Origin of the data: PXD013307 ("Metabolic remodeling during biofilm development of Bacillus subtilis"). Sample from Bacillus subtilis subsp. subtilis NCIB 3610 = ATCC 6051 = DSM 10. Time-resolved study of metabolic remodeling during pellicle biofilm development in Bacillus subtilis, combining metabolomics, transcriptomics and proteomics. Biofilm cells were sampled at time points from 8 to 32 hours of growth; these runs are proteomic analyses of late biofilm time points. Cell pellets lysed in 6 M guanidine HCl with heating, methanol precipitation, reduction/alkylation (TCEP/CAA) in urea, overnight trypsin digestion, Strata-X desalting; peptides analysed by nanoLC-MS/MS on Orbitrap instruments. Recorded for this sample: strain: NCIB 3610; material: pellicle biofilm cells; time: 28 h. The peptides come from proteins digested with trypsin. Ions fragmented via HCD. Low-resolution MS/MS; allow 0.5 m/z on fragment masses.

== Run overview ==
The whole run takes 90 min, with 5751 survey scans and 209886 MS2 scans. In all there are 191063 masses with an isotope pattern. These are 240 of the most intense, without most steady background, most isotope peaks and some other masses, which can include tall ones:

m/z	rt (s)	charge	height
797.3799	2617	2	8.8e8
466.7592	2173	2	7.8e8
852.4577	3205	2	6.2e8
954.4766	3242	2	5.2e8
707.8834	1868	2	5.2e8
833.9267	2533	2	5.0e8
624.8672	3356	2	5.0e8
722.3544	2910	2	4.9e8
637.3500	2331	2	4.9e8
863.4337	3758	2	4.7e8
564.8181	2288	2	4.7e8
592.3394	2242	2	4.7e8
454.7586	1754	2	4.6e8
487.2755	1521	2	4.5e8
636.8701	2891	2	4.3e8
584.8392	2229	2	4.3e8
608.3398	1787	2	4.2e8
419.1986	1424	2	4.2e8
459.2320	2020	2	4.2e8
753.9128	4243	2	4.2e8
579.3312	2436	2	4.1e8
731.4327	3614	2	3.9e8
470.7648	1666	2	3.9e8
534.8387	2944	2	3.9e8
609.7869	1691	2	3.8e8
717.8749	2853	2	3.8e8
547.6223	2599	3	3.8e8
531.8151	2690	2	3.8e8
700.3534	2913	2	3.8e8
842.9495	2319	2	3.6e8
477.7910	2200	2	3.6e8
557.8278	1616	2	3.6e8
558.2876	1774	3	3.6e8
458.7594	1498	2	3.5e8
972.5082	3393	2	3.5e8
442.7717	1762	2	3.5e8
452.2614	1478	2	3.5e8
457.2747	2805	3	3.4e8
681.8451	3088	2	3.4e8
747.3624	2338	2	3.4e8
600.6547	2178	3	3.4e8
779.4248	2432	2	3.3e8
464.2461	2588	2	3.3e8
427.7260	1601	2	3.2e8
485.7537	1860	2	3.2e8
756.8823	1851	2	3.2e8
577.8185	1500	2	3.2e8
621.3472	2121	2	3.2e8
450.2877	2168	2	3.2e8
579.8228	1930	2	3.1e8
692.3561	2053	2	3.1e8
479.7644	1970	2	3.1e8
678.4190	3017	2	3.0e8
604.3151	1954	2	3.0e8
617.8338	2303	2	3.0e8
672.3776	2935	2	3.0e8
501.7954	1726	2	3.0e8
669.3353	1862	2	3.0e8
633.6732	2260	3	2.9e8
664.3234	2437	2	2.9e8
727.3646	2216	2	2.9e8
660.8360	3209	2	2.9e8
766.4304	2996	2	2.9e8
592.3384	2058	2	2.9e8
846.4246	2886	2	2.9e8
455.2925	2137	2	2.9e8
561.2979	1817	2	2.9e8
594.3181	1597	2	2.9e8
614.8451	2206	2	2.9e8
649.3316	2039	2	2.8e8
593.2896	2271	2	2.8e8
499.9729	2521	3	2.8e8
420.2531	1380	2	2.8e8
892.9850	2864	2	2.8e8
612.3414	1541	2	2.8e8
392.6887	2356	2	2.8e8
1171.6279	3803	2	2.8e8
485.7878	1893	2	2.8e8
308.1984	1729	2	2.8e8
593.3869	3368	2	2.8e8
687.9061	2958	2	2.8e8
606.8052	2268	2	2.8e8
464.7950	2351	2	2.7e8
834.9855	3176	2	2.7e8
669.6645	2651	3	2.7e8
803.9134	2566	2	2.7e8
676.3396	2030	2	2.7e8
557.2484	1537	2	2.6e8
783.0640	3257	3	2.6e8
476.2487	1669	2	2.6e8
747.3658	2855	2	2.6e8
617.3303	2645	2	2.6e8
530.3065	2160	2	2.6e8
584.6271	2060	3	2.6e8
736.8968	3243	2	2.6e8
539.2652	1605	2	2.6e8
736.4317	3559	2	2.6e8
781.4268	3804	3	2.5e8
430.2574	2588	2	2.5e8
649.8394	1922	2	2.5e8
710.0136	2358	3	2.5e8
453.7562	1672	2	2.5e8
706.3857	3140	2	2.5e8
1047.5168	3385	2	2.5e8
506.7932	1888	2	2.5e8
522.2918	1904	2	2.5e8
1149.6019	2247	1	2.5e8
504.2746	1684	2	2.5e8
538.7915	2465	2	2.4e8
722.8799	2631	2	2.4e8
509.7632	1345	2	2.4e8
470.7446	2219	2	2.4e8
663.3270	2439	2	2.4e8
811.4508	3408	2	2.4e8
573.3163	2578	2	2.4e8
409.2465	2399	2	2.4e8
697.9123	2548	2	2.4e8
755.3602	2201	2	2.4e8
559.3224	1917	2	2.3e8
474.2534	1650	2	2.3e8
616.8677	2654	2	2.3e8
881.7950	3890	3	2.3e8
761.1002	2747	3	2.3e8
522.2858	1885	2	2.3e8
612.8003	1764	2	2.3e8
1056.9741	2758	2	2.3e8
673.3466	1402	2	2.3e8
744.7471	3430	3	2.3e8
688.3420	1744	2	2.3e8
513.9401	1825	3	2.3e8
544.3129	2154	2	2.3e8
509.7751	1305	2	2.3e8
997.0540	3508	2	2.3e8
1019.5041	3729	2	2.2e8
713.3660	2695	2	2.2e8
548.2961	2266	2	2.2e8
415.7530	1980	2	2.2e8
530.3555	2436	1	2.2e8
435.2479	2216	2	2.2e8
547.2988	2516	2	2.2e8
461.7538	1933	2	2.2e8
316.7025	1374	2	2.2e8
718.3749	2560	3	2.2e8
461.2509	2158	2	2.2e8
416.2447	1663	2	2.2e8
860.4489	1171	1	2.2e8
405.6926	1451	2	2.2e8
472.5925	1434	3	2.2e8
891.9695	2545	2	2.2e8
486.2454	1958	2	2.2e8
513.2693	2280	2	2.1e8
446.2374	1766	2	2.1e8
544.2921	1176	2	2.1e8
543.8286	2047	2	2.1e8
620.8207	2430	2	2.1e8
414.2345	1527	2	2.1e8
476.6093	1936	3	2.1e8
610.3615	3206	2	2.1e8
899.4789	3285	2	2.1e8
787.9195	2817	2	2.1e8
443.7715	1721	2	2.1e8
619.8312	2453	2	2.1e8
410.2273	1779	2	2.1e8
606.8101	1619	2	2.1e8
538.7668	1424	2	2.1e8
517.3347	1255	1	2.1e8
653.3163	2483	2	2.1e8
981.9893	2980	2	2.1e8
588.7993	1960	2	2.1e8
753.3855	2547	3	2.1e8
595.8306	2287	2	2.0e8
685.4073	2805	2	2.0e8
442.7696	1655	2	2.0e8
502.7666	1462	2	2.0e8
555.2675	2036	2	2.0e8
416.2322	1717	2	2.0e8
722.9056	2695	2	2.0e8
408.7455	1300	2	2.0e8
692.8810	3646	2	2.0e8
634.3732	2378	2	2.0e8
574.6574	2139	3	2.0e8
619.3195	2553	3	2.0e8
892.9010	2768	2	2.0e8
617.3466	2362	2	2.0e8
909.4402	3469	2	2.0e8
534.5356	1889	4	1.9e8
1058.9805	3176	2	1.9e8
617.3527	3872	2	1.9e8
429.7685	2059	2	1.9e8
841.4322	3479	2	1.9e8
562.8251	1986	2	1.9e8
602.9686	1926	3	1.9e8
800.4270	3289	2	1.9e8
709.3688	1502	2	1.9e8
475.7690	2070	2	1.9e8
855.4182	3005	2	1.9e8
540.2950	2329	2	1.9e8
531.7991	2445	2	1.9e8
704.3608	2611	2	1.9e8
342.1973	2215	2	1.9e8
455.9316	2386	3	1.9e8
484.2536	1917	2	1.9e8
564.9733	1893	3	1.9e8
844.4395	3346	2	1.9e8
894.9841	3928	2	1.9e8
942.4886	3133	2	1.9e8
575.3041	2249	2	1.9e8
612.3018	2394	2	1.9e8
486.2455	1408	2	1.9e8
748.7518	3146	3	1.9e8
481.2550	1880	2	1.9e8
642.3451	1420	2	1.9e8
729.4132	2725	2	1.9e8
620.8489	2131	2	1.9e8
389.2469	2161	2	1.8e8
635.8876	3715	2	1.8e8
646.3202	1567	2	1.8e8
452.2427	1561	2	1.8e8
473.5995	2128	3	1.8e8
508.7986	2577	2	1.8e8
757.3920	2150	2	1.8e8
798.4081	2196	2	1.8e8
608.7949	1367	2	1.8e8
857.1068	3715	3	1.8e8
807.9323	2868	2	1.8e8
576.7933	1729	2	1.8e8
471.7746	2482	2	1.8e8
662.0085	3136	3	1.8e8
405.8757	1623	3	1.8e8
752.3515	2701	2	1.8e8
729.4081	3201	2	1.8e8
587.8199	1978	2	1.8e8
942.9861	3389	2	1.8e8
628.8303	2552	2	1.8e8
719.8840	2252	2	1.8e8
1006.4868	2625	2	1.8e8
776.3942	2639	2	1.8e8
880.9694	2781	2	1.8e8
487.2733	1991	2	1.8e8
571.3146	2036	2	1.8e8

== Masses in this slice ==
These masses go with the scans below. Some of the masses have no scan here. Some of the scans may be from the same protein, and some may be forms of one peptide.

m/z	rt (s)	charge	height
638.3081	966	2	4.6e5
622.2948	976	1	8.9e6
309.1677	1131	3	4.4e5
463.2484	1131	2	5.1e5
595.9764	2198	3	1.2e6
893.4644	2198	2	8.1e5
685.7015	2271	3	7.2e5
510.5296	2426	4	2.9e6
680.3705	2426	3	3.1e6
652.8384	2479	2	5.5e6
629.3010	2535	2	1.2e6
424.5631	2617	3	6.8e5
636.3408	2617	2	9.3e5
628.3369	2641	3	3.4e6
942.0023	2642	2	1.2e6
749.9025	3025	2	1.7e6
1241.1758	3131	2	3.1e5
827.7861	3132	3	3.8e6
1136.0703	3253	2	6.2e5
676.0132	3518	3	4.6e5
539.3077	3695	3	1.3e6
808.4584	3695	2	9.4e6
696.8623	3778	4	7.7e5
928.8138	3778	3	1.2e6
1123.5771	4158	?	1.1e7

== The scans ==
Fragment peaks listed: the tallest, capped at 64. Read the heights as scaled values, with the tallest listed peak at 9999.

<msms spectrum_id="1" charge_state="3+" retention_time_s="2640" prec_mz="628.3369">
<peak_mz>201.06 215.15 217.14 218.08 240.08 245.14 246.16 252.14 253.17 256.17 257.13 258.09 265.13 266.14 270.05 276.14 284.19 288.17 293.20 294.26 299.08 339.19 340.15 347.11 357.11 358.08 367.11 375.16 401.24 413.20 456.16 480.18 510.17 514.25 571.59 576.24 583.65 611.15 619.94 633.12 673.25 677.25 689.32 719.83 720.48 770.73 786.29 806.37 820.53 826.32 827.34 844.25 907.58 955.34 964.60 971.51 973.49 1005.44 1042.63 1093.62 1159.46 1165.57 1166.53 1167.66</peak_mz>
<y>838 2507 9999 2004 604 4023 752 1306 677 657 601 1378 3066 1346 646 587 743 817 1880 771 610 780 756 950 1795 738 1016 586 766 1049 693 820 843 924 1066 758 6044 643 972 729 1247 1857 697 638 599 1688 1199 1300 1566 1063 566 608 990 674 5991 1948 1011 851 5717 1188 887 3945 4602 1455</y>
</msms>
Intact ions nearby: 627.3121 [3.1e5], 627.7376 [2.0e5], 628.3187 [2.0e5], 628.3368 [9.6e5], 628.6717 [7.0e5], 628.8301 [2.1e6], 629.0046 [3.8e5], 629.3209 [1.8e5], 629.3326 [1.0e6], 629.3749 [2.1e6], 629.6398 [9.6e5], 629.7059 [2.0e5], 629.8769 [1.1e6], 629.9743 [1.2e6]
Leading candidate: MIVTSSVPLEHLNDSLK - 0.99
Peak identities: 347.11 = y3, 576.24 = y5, 689.32 = y6, 826.32 = y7, 955.34 = y8, 357.11 = y9³⁺, 1165.57 = y10, 583.65 = y10²⁺, 633.12 = y11²⁺, 719.83 = y13²⁺, 770.73 = y14²⁺, 245.14 = b2, 217.14 = a2, 514.25 = b5-H2O or y14³⁺, 827.34 = y7 iso1

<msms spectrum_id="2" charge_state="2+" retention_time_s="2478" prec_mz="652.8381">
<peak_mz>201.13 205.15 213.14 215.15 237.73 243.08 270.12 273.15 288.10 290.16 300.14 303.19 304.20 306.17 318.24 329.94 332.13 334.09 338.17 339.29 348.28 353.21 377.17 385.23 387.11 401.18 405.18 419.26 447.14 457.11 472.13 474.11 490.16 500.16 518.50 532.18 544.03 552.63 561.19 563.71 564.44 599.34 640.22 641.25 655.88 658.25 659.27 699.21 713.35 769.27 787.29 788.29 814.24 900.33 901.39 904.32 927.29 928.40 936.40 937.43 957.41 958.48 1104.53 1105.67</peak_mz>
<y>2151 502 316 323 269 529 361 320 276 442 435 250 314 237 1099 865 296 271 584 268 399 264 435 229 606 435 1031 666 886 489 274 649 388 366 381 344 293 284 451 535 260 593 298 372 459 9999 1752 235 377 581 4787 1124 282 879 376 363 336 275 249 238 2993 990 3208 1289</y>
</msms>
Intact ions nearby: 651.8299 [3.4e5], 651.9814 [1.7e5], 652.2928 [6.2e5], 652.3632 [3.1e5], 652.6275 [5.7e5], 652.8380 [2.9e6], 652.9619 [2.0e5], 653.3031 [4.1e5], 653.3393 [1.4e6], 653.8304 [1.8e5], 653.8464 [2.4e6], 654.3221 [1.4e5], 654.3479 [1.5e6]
Leading candidate: TVFGIEPSPAMR - 0.99
Peak identities: 306.17 = y2, 474.11 = y4, 561.19 = y5, 658.25 = y6, 787.29 = y7, 900.33 = y8, 957.41 = y9, 1104.53 = y10, 201.13 = b2, 405.18 = b4, 928.40 = b9, 288.10 = y2-H2O, 457.11 = y4-NH3, 640.22 = y6-H2O, 641.25 = y6-NH3, 769.27 = y7-H2O, 387.11 = b4-H2O, 500.16 = b5-H2O, 490.16 = a5, 329.94 = y6²⁺ or b3-H2O, 659.27 = y6 iso1, 788.29 = y7 iso1, 901.39 = y8 iso1, 958.48 = y9 iso1, 1105.67 = y10 iso1

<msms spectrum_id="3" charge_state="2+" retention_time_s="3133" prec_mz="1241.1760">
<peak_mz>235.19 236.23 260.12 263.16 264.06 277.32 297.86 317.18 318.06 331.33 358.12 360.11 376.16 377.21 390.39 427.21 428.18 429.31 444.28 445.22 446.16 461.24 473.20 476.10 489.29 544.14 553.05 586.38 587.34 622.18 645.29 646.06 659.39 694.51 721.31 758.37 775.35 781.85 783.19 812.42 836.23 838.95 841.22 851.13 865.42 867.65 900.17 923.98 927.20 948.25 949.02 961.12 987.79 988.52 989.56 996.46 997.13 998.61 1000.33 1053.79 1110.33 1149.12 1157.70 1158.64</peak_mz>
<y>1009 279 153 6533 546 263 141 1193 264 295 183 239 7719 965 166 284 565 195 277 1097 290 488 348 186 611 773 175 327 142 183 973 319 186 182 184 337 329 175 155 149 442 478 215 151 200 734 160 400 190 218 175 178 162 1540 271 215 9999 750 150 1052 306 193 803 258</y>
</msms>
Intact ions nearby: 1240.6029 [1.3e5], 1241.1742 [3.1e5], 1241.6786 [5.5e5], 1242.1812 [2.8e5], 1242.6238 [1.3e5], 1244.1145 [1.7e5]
Leading candidate: VYLLPPYTYVDRNEITVQGLK - 0.99
Peak identities: 317.18 = y3, 445.22 = y4, 544.14 = y5, 645.29 = y6, 758.37 = y7, 1157.70 = y10, 997.13 = y17²⁺, 1053.79 = y18²⁺, 263.16 = b2, 376.16 = b3, 489.29 = b4, 586.38 = b5, 427.21 = y4-H2O, 428.18 = y4-NH3, 235.19 = a2, 461.24 = a4, 377.21 = b3 iso1, 429.31 = y4-NH3 iso1, 446.16 = y4 iso1, 587.34 = b5 iso1, 1158.64 = y10 iso1

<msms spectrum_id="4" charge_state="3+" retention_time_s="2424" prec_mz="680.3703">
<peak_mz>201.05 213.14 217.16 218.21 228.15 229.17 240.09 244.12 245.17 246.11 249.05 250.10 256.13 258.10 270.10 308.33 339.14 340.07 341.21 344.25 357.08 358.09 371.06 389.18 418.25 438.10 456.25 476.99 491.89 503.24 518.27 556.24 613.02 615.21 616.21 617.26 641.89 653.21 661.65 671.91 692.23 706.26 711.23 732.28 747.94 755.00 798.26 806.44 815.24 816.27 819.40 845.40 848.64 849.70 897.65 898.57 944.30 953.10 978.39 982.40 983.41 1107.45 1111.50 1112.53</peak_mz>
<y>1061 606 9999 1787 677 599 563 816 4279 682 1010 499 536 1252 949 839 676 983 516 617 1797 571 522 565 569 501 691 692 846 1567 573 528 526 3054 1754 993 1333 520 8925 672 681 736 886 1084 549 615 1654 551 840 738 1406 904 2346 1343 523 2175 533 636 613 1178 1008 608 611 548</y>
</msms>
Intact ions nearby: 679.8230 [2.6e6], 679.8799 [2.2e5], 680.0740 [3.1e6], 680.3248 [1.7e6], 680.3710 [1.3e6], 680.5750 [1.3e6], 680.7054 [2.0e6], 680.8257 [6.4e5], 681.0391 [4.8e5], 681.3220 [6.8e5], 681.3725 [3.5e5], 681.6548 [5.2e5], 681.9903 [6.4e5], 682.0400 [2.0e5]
Compared with scan 1, the neutral mass is about 156.10 Da heavier. The peaks in common include scan 1's b2. Shifted by that mass: that scan's y3 to 503.24 (y4 here), y5 to 732.28 (y6 here), y6 to 845.40 (y7 here), y7 to 982.40 (y8 here), y8 to 1111.50 (y9 here).
Leading candidate: MIVTSSVPLEHLNDSLKR - 0.99
Peak identities: 503.24 = y4, 732.28 = y6, 845.40 = y7, 982.40 = y8, 491.89 = y8²⁺, 1111.50 = y9, 556.24 = y9²⁺, 661.65 = y11²⁺, 848.64 = y15²⁺, 245.17 = b2, 344.25 = b3, 815.24 = b8, 217.16 = a2, 711.23 = b13²⁺ or y12²⁺

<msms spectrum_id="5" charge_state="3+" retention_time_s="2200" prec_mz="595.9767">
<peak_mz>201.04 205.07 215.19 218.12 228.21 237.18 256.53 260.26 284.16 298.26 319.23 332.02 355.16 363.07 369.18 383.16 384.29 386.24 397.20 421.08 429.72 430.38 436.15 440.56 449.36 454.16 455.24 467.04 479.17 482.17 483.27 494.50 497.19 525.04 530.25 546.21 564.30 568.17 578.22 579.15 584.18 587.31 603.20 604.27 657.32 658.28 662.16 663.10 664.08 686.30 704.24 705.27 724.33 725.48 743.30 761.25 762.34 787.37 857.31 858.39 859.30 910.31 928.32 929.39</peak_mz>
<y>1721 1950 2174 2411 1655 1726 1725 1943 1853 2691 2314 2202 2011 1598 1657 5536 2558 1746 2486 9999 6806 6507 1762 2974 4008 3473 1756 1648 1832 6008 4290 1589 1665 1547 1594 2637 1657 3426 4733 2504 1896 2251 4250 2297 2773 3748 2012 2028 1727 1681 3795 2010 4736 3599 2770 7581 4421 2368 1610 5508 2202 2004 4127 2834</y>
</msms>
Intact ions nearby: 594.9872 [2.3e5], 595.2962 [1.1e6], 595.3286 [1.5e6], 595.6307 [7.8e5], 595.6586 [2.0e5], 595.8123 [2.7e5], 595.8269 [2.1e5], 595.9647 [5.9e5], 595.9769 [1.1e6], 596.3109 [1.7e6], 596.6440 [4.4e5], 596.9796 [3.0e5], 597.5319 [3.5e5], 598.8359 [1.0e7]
Leading candidate: SGTHVLEFGPGTGNLTAK - 0.99
Peak identities: 218.12 = y2, 319.23 = y3, 546.21 = y5, 603.20 = y6, 704.24 = y7, 761.25 = y8, 858.39 = y9, 429.72 = y9²⁺, 383.16 = b4, 482.17 = b5, 298.26 = b6²⁺, 724.33 = b7, 436.15 = b8²⁺, 928.32 = b9, 201.04 = y2-NH3, 686.30 = y7-H2O, 743.30 = y8-H2O, 910.31 = b9-H2O, 705.27 = y7 iso1, 762.34 = y8 iso1, 859.30 = y9 iso1, 929.39 = b9 iso1

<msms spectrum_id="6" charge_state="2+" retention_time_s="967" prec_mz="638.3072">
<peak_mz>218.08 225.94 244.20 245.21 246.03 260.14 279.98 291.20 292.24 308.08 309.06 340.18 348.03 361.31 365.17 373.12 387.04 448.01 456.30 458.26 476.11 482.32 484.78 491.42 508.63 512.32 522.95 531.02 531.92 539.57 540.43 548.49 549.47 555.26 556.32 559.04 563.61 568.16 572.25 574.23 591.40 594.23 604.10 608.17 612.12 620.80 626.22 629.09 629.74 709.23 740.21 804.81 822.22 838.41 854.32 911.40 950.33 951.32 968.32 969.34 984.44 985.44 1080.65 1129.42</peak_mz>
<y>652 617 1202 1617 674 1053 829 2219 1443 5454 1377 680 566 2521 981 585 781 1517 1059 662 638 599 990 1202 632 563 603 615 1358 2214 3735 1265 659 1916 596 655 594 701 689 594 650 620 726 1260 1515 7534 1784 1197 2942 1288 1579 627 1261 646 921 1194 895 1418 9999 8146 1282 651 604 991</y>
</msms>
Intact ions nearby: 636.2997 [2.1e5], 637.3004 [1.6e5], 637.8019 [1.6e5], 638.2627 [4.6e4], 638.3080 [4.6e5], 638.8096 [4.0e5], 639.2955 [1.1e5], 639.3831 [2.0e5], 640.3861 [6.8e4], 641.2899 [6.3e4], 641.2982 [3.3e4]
Leading candidate: none found

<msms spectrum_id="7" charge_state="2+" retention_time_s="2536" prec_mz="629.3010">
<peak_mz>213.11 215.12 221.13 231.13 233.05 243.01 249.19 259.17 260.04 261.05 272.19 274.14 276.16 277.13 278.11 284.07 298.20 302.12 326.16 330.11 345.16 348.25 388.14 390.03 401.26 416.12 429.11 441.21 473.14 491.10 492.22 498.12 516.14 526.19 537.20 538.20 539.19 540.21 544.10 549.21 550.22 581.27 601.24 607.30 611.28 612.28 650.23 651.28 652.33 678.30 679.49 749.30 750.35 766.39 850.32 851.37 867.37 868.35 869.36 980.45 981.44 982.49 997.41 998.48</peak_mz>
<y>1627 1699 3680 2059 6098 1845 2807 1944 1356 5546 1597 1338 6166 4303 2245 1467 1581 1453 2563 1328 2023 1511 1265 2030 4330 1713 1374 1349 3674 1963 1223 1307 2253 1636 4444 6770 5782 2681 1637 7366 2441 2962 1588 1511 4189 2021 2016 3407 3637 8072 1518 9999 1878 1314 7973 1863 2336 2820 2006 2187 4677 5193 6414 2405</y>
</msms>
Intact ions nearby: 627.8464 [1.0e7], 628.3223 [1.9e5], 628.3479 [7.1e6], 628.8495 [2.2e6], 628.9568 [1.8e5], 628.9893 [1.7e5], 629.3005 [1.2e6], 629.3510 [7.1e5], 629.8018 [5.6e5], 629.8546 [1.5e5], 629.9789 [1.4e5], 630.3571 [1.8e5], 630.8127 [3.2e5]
Leading candidate: EMFTAEGFAVR - 0.99
Peak identities: 274.14 = y2, 345.16 = y3, 492.22 = y4, 549.21 = y5, 678.30 = y6, 749.30 = y7, 850.32 = y8, 997.41 = y9, 261.05 = b2, 243.01 = b2-H2O, 390.03 = b3-H2O, 491.10 = b4-H2O, 233.05 = a2, 550.22 = y5 iso1, 679.49 = y6 iso1, 750.35 = y7 iso1, 851.37 = y8 iso1, 998.48 = y9 iso1

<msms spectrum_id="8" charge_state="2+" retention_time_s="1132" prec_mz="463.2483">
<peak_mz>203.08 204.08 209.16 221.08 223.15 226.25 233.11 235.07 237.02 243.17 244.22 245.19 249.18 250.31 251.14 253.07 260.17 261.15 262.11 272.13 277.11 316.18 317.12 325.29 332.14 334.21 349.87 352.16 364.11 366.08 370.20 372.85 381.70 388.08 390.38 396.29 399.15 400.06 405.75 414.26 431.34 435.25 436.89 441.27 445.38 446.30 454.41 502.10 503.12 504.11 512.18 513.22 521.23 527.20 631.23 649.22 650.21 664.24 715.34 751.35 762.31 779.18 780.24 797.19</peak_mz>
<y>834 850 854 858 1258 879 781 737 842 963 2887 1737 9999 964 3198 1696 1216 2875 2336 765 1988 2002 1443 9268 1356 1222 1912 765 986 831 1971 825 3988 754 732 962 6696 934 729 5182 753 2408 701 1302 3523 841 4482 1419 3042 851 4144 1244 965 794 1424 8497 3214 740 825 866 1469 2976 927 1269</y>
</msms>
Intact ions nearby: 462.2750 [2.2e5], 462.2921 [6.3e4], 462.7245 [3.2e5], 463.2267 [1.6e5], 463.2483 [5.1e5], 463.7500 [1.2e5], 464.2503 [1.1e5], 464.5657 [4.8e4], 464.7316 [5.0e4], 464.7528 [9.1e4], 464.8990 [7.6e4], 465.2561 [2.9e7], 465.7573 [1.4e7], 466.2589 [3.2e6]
Leading candidate: YLHLHDK - 0.99
Peak identities: 262.11 = y2, 399.15 = y3, 512.18 = y4, 649.22 = y5, 325.29 = y5²⁺, 762.31 = y6, 381.70 = y6²⁺, 277.11 = b2, 414.26 = b3, 527.20 = b4, 664.24 = b5, 631.23 = y5-H2O, 249.18 = a2, 454.41 = p-H2O²⁺, 400.06 = y3 iso1, 513.22 = y4 iso1, 650.21 = y5 iso1

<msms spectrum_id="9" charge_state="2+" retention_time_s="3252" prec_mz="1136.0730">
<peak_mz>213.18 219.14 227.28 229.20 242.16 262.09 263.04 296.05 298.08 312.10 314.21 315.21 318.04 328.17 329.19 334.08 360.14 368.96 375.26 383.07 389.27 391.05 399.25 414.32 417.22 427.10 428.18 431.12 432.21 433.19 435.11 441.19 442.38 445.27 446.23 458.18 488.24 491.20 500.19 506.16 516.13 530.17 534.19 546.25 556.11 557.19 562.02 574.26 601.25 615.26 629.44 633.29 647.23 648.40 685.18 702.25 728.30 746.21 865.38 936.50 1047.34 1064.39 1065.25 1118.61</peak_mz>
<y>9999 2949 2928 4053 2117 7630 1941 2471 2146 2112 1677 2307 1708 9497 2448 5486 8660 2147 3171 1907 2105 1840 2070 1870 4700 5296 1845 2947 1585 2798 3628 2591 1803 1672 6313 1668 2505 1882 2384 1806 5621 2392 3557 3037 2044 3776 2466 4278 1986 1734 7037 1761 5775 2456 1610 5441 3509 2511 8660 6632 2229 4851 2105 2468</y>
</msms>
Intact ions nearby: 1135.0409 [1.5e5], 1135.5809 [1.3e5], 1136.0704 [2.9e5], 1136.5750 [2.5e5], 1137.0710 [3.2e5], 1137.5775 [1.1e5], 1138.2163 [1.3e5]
Leading candidate: IVFADTVFENAQAYQQAIDK - 0.99
Peak identities: 262.09 = y2, 375.26 = y3, 446.23 = y4, 574.26 = y5, 702.25 = y6, 865.38 = y7, 936.50 = y8, 1064.39 = y9, 213.18 = b2, 360.14 = b3, 431.12 = b4, 546.25 = b5, 647.23 = b6, 746.21 = b7, 728.30 = b7-H2O, 1118.61 = b10-H2O or y10-NH3, 648.40 = b6 iso1, 1065.25 = y9 iso1

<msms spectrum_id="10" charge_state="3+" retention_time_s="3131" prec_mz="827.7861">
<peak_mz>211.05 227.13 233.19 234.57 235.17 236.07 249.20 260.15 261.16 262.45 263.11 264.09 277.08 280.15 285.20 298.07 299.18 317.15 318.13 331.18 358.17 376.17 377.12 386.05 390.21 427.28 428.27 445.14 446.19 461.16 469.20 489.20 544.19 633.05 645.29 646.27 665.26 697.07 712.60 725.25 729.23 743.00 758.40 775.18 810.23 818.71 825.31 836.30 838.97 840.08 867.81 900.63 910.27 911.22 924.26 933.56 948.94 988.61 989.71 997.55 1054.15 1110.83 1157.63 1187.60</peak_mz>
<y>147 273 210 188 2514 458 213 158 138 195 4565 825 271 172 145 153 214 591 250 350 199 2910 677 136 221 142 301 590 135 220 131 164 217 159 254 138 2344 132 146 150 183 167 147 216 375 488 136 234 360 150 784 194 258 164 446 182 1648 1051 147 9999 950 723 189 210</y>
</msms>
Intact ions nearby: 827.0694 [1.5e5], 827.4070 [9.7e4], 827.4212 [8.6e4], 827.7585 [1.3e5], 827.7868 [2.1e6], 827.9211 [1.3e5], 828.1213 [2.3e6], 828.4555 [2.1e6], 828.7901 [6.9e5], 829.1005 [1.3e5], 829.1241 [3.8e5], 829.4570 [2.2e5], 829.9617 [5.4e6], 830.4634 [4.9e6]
The same neutral mass as scan 3, at another charge and at about the same time. Recurring here: scan 3's b2, b3, y3, y4, y5, y6 and y10.
Leading candidate: VYLLPPYTYVDRNEITVQGLK - 0.99
Peak identities: 317.15 = y3, 445.14 = y4, 544.19 = y5, 645.29 = y6, 1157.63 = y10, 948.94 = y16²⁺, 263.11 = b2, 376.17 = b3, 299.18 = y3-H2O, 428.27 = y4-NH3, 235.17 = a2, 665.26 = y17³⁺ or b6-H2O, 377.12 = b3 iso1, 446.19 = y4 iso1, 646.27 = y6 iso1

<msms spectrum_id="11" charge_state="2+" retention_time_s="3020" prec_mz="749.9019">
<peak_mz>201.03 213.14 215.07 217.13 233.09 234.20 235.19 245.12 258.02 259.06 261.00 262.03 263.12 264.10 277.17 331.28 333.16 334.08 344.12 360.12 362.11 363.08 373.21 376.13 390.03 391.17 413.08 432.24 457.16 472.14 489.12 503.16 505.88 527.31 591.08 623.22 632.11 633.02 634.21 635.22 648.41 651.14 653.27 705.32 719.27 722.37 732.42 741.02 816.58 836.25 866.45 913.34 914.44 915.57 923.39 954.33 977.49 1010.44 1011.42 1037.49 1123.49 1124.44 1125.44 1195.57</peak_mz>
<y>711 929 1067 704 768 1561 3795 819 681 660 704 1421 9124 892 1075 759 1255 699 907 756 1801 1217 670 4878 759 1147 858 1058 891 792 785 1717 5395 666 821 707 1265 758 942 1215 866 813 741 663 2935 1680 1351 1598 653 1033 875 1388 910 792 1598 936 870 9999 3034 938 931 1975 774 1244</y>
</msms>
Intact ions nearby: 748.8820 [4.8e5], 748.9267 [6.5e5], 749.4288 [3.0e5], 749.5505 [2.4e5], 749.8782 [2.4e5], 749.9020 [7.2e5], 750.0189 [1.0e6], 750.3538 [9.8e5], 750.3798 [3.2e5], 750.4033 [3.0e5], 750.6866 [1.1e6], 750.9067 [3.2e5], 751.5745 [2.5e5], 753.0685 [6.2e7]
Relative to scan 3, this peptide measures about 982.55 Da lighter. Recurring here: that scan's b2, b3 and b4. Shifted by that mass, divided by the ion's charge: that scan's y17²⁺ to 505.88 (y8²⁺ here).
Leading candidate: VYLLPPYTYVDR - 0.99
Peak identities: 653.27 = y5, 913.34 = y7, 457.16 = y7²⁺, 1010.44 = y8, 505.88 = y8²⁺, 1123.49 = y9, 263.12 = b2, 376.13 = b3, 489.12 = b4, 635.22 = y5-H2O, 245.12 = b2-H2O, 235.19 = a2, 741.02 = p-H2O²⁺, 914.44 = y7 iso1, 1011.42 = y8 iso1

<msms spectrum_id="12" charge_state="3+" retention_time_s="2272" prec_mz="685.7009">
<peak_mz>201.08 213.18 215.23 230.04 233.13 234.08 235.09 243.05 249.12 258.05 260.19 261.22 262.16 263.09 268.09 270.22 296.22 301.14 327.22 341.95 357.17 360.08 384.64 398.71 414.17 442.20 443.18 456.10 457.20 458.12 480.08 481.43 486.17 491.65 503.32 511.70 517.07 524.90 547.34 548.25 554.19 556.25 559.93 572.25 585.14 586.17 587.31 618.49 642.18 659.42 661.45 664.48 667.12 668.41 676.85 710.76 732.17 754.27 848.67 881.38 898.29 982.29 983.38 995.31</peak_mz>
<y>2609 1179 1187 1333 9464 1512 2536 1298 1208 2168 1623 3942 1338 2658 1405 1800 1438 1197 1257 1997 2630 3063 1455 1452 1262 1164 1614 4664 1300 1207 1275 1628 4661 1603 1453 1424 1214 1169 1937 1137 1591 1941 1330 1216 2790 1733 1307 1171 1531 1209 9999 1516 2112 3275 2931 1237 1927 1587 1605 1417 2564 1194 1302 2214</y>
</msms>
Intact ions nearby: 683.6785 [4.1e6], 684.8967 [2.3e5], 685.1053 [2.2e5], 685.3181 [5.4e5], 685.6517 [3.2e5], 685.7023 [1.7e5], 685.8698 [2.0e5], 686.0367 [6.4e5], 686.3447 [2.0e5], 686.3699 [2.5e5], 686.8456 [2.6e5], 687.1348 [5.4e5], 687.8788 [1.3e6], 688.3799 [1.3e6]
Compared with scan 4, the neutral mass is about 15.99 Da heavier. Shared peaks include scan 4's y4, y6, y8, y9²⁺, y11²⁺ and y15²⁺. Shifted by that mass: that scan's b2 to 261.22, b3 to 360.08.
Leading candidate: M[+15.9949]IVTSSVPLEHLNDSLKR - 0.99
Peak identities: 503.32 = y4, 732.17 = y6, 982.29 = y8, 556.25 = y9²⁺, 661.45 = y11²⁺, 754.27 = y13²⁺, 848.67 = y15²⁺, 261.22 = b2, 360.08 = b3, 486.17 = y4-NH3, 243.05 = b2-H2O, 443.18 = b4-H2O, 233.13 = a2

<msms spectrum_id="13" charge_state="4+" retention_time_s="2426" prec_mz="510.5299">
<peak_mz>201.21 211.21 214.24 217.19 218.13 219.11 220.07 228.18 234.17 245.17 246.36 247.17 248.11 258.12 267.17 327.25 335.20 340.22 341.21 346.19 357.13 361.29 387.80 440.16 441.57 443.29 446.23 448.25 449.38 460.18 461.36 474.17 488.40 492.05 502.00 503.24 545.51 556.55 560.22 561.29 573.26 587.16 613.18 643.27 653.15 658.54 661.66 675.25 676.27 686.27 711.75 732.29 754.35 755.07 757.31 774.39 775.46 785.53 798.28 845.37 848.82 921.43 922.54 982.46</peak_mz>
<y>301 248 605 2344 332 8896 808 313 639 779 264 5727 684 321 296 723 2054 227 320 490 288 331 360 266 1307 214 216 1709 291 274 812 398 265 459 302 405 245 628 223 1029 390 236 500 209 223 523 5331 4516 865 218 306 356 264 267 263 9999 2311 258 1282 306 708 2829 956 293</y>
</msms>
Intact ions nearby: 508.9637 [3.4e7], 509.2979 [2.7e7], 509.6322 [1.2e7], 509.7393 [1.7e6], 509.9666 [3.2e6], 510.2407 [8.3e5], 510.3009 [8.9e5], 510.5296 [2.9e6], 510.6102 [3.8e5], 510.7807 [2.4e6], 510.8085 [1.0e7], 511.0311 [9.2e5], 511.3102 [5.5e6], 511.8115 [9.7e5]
The same neutral mass as scan 4, at another charge and at about the same time. Shared peaks include scan 4's b2, y4, y6, y7, y8 and y11²⁺.
Leading candidate: MIVTSSVPLEHLNDSLKR - 0.99
Peak identities: 503.24 = y4, 732.29 = y6, 845.37 = y7, 982.46 = y8, 661.66 = y11²⁺, 441.57 = y11³⁺, 798.28 = y14²⁺, 245.17 = b2, 217.19 = a2

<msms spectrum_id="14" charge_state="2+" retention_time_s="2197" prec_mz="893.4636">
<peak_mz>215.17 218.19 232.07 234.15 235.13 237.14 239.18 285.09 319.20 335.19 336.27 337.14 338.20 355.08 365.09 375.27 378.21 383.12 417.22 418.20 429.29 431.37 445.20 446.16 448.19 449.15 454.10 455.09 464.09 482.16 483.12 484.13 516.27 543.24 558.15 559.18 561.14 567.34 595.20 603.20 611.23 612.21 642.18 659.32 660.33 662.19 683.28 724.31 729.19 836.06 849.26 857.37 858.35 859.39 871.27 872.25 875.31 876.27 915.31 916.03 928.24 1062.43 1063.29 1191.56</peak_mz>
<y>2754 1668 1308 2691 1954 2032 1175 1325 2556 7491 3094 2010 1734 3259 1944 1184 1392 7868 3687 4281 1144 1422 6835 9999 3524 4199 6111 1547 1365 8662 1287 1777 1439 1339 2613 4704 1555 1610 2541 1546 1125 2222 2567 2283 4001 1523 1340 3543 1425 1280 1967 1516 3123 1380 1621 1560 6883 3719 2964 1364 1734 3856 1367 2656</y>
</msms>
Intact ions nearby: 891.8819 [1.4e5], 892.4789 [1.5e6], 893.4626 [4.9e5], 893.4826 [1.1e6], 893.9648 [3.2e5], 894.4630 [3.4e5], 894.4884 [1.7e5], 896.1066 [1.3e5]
Same neutral mass as scan 5, at another charge and at about the same time. Shared peaks include scan 5's b4, b5, b7, b9, y3, y6 and y9.
Leading candidate: SGTHVLEFGPGTGNLTAK - 0.99
Peak identities: 319.20 = y3, 603.20 = y6, 858.35 = y9, 915.31 = y10, 1062.43 = y11, 1191.56 = y12, 383.12 = b4, 482.16 = b5, 595.20 = b6, 724.31 = b7, 871.27 = b8, 928.24 = b9, 365.09 = b4-H2O, 464.09 = b5-H2O, 355.08 = a4, 567.34 = a6, 218.19 = y2 or a3, 483.12 = b5 iso1, 859.39 = y9 iso1, 1063.29 = y11 iso1

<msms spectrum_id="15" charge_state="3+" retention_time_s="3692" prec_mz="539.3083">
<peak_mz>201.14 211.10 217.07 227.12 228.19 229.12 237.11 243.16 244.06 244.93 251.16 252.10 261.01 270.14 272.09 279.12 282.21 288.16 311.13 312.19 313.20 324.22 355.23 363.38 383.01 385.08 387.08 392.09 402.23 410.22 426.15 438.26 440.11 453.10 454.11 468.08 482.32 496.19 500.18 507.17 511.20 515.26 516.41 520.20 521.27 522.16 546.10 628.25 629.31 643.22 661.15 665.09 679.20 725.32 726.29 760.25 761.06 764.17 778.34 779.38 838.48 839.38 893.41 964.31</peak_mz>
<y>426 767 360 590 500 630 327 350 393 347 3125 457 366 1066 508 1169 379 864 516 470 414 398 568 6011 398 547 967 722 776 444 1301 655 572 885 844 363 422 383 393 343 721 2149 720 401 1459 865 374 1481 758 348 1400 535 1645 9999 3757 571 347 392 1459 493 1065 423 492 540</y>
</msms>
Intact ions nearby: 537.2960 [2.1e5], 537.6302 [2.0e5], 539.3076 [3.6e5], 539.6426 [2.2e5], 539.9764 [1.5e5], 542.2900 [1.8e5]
Leading candidate: DYIDTAVIPLINIR - 0.99
Peak identities: 288.16 = y2, 402.23 = y3, 515.26 = y4, 628.25 = y5, 725.32 = y6, 363.38 = y6²⁺, 838.48 = y7, 279.12 = b2, 392.09 = b3, 507.17 = b4, 679.20 = b6, 778.34 = b7, 270.14 = y2-H2O, 261.01 = b2-H2O, 760.25 = b7-H2O, 251.16 = a2, 516.41 = y4 iso1, 629.31 = y5 iso1, 726.29 = y6 iso1, 761.06 = b7-H2O iso1, 779.38 = b7 iso1, 839.38 = y7 iso1

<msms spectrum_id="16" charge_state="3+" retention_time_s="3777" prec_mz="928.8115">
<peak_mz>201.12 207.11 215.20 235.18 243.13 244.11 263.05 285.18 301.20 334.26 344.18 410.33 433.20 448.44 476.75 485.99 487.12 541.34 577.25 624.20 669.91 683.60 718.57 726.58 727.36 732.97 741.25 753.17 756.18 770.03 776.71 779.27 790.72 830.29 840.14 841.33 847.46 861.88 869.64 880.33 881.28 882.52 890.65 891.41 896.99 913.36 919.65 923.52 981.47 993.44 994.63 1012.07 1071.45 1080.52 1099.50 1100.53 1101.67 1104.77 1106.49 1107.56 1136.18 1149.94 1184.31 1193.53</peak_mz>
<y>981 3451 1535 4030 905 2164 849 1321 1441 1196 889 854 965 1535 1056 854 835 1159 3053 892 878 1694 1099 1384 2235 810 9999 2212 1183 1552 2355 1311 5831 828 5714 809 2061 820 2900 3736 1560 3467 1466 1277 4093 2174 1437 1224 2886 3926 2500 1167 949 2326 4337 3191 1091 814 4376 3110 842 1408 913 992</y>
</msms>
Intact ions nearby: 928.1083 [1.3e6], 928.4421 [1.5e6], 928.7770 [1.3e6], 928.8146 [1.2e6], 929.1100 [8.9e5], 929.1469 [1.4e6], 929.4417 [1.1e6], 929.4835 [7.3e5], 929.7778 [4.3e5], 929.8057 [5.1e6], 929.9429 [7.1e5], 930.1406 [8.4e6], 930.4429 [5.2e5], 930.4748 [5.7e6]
Leading candidate: DLREELITEFPHVVLLTSDESWR - 0.99
Peak identities: 577.25 = y4, 779.27 = y6, 880.33 = y7, 993.44 = y8, 1106.49 = y9, 770.03 = y13²⁺, 1136.18 = y19²⁺, 485.99 = b8²⁺, 1099.50 = b9, 741.25 = b12²⁺, 790.72 = b13²⁺, 840.14 = b14²⁺, 1104.77 = b19²⁺, 344.18 = y2-NH3, 201.12 = a2, 1071.45 = y18²⁺ or a9, 881.28 = y7 iso1, 994.63 = y8 iso1, 1100.53 = b9 iso1, 1107.56 = y9 iso1

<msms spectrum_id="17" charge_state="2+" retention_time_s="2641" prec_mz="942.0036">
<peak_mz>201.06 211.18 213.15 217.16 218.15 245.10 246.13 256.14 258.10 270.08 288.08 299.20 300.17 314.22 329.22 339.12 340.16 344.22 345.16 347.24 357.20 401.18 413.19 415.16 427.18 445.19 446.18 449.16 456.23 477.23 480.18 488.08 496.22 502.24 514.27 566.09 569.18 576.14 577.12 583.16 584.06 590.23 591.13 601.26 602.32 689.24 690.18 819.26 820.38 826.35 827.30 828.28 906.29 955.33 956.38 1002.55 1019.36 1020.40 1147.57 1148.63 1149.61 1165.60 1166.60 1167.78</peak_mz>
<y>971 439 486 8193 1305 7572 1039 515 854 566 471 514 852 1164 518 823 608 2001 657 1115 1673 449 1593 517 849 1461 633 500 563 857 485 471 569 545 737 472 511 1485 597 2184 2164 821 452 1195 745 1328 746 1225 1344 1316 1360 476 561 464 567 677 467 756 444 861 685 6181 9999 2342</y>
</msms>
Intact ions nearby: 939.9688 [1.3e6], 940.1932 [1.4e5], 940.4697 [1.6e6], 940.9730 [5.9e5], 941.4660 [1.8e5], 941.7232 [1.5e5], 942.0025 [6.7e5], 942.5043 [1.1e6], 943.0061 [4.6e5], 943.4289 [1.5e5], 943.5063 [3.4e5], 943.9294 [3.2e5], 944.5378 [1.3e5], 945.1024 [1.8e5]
The same neutral mass as scan 1, in a different charge state and at about the same time. The peaks in common include scan 1's b2, y3, y5, y6, y7 and y10.
Leading candidate: MIVTSSVPLEHLNDSLK - 0.99
Peak identities: 347.24 = y3, 576.14 = y5, 689.24 = y6, 826.35 = y7, 1165.60 = y10, 820.38 = y15²⁺, 245.10 = b2, 344.22 = b3, 445.19 = b4, 329.22 = y3-H2O, 1147.57 = y10-H2O, 1148.63 = y10-NH3, 427.18 = b4-H2O, 514.27 = b5-H2O, 601.26 = b6-H2O, 217.16 = a2, 1166.60 = a11, 577.12 = y5 iso1, 690.18 = y6 iso1, 1149.61 = y10-NH3 iso1

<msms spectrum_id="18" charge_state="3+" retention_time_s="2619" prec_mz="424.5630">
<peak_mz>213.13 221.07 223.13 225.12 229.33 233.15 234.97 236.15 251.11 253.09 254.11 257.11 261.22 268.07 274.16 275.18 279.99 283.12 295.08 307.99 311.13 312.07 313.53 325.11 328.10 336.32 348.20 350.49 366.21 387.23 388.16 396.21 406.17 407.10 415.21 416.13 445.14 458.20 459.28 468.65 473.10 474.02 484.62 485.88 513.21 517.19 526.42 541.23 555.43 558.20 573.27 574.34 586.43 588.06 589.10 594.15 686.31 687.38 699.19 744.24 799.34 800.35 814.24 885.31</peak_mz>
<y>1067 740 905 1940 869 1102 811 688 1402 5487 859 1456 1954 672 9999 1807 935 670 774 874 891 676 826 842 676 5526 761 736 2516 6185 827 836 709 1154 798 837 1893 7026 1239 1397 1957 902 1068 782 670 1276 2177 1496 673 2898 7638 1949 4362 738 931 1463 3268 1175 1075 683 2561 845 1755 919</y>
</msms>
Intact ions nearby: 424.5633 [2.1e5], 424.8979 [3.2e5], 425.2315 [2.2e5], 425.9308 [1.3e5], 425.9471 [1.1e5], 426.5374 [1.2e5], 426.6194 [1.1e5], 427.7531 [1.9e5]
Leading candidate: GYDHILDAIVR - 0.99
Peak identities: 274.16 = y2, 387.23 = y3, 458.20 = y4, 573.27 = y5, 686.31 = y6, 799.34 = y7, 468.65 = y8²⁺, 526.42 = y9²⁺, 221.07 = b2, 473.10 = b4, 699.19 = b6, 814.24 = b7, 885.31 = b8, 257.11 = y2-NH3, 307.99 = a3, 445.14 = a4, 388.16 = y3 iso1, 459.28 = y4 iso1, 574.34 = y5 iso1, 687.38 = y6 iso1, 800.35 = y7 iso1

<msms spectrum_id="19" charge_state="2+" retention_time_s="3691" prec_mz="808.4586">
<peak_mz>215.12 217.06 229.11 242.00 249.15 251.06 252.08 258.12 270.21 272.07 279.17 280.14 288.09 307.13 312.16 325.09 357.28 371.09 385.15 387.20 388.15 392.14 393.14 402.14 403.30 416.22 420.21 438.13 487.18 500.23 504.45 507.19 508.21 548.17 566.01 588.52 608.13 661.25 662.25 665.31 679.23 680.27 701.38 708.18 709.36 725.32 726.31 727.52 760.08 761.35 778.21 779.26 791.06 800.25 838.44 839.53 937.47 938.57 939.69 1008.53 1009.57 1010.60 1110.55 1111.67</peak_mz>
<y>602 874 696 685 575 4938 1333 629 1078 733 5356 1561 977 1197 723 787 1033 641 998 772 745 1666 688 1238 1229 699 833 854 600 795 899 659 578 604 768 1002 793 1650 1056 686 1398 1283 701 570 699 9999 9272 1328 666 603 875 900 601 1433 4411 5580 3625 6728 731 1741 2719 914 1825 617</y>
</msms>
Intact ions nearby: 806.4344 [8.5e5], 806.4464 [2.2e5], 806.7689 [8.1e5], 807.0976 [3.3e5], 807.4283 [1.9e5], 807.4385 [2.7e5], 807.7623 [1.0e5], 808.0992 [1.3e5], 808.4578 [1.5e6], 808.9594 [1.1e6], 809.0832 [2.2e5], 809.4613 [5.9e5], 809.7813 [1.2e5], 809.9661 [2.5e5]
Same neutral mass as scan 15, in a different charge state and at about the same time. Shared peaks include scan 15's b3, b4, b6, b7, y2, y3, y6 and y7.
Leading candidate: DYIDTAVIPLINIR - 0.99
Peak identities: 288.09 = y2, 402.14 = y3, 725.32 = y6, 838.44 = y7, 420.21 = y7²⁺, 937.47 = y8, 1008.53 = y9, 279.17 = b2, 392.14 = b3, 507.19 = b4, 608.13 = b5, 679.23 = b6, 778.21 = b7, 385.15 = y3-NH3, 661.25 = b6-H2O, 251.06 = a2

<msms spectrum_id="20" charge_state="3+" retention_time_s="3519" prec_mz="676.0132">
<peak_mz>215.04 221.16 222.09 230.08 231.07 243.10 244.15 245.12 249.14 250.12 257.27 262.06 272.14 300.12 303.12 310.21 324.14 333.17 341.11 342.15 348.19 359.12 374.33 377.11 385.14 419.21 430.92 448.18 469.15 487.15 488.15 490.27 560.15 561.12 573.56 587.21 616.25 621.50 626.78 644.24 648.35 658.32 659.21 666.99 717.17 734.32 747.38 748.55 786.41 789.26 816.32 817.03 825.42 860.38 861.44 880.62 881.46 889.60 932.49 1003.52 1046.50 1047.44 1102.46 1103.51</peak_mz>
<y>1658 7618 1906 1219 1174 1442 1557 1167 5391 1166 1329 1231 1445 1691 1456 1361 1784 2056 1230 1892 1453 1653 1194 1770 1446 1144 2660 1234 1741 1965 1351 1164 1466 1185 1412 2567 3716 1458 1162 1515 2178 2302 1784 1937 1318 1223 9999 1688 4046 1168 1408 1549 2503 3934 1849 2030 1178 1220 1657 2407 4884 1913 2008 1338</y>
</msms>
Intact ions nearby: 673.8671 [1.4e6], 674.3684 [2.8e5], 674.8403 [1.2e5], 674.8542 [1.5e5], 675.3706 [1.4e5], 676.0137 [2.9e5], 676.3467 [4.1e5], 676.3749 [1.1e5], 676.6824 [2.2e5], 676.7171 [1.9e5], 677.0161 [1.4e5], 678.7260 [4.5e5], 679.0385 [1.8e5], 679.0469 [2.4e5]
Leading candidate: FTQQNDFVWIMEAIKR - 0.99
Peak identities: 303.12 = y2, 616.25 = y5, 747.38 = y6, 374.33 = y6²⁺, 860.38 = y7, 1046.50 = y8, 573.56 = y9²⁺, 825.42 = y13²⁺, 889.60 = y14²⁺, 249.14 = b2, 377.11 = b3, 734.32 = b6, 359.12 = b3-H2O, 717.17 = b6-NH3, 221.16 = a2, 487.15 = b4-H2O or y4, 748.55 = y6 iso1, 861.44 = y7 iso1, 1047.44 = y8 iso1

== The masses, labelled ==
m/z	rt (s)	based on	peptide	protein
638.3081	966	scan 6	unlabelled	-
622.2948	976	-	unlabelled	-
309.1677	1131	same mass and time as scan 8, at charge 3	YLHLHDK	yrrT
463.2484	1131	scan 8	YLHLHDK	yrrT
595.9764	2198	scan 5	SGTHVLEFGPGTGNLTAK	yrrT
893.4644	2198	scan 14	SGTHVLEFGPGTGNLTAK	yrrT
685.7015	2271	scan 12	M[+15.9949]IVTSSVPLEHLNDSLKR	ypiF
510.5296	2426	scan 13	MIVTSSVPLEHLNDSLKR	ypiF
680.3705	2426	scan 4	MIVTSSVPLEHLNDSLKR	ypiF
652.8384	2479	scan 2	TVFGIEPSPAMR	yrrT
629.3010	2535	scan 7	EMFTAEGFAVR	yrrT
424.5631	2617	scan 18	GYDHILDAIVR	yrrT
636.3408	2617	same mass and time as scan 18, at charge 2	GYDHILDAIVR	yrrT
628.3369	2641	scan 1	MIVTSSVPLEHLNDSLK	ypiF
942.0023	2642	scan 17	MIVTSSVPLEHLNDSLK	ypiF
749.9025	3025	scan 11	VYLLPPYTYVDR	ypiF
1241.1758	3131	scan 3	VYLLPPYTYVDRNEITVQGLK	ypiF
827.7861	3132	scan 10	VYLLPPYTYVDRNEITVQGLK	ypiF
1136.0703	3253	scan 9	IVFADTVFENAQAYQQAIDK	yrrT
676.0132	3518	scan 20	FTQQNDFVWIMEAIKR	yrrT
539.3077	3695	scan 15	DYIDTAVIPLINIR	ypiF
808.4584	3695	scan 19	DYIDTAVIPLINIR	ypiF
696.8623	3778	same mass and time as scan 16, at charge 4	DLREELITEFPHVVLLTSDESWR	ypiF
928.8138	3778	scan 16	DLREELITEFPHVVLLTSDESWR	ypiF
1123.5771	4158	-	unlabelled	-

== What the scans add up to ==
- Scans 1, 3, 4, 10, 11, 12, 13, 15, 16, 17 and 19: 6 peptides of Uncharacterized protein YpiF (ypiF, P54391). These scans cover residues 16-29, 59-102 and 110-127 of its 148 residues.
- Scans 2, 5, 7, 8, 9, 14, 18 and 20: 7 peptides of Uncharacterized methyltransferase YrrT (yrrT, O32029). These scans cover residues 33-43, 45-62, 69-80, 135-161 and 187-213 of its 213 residues.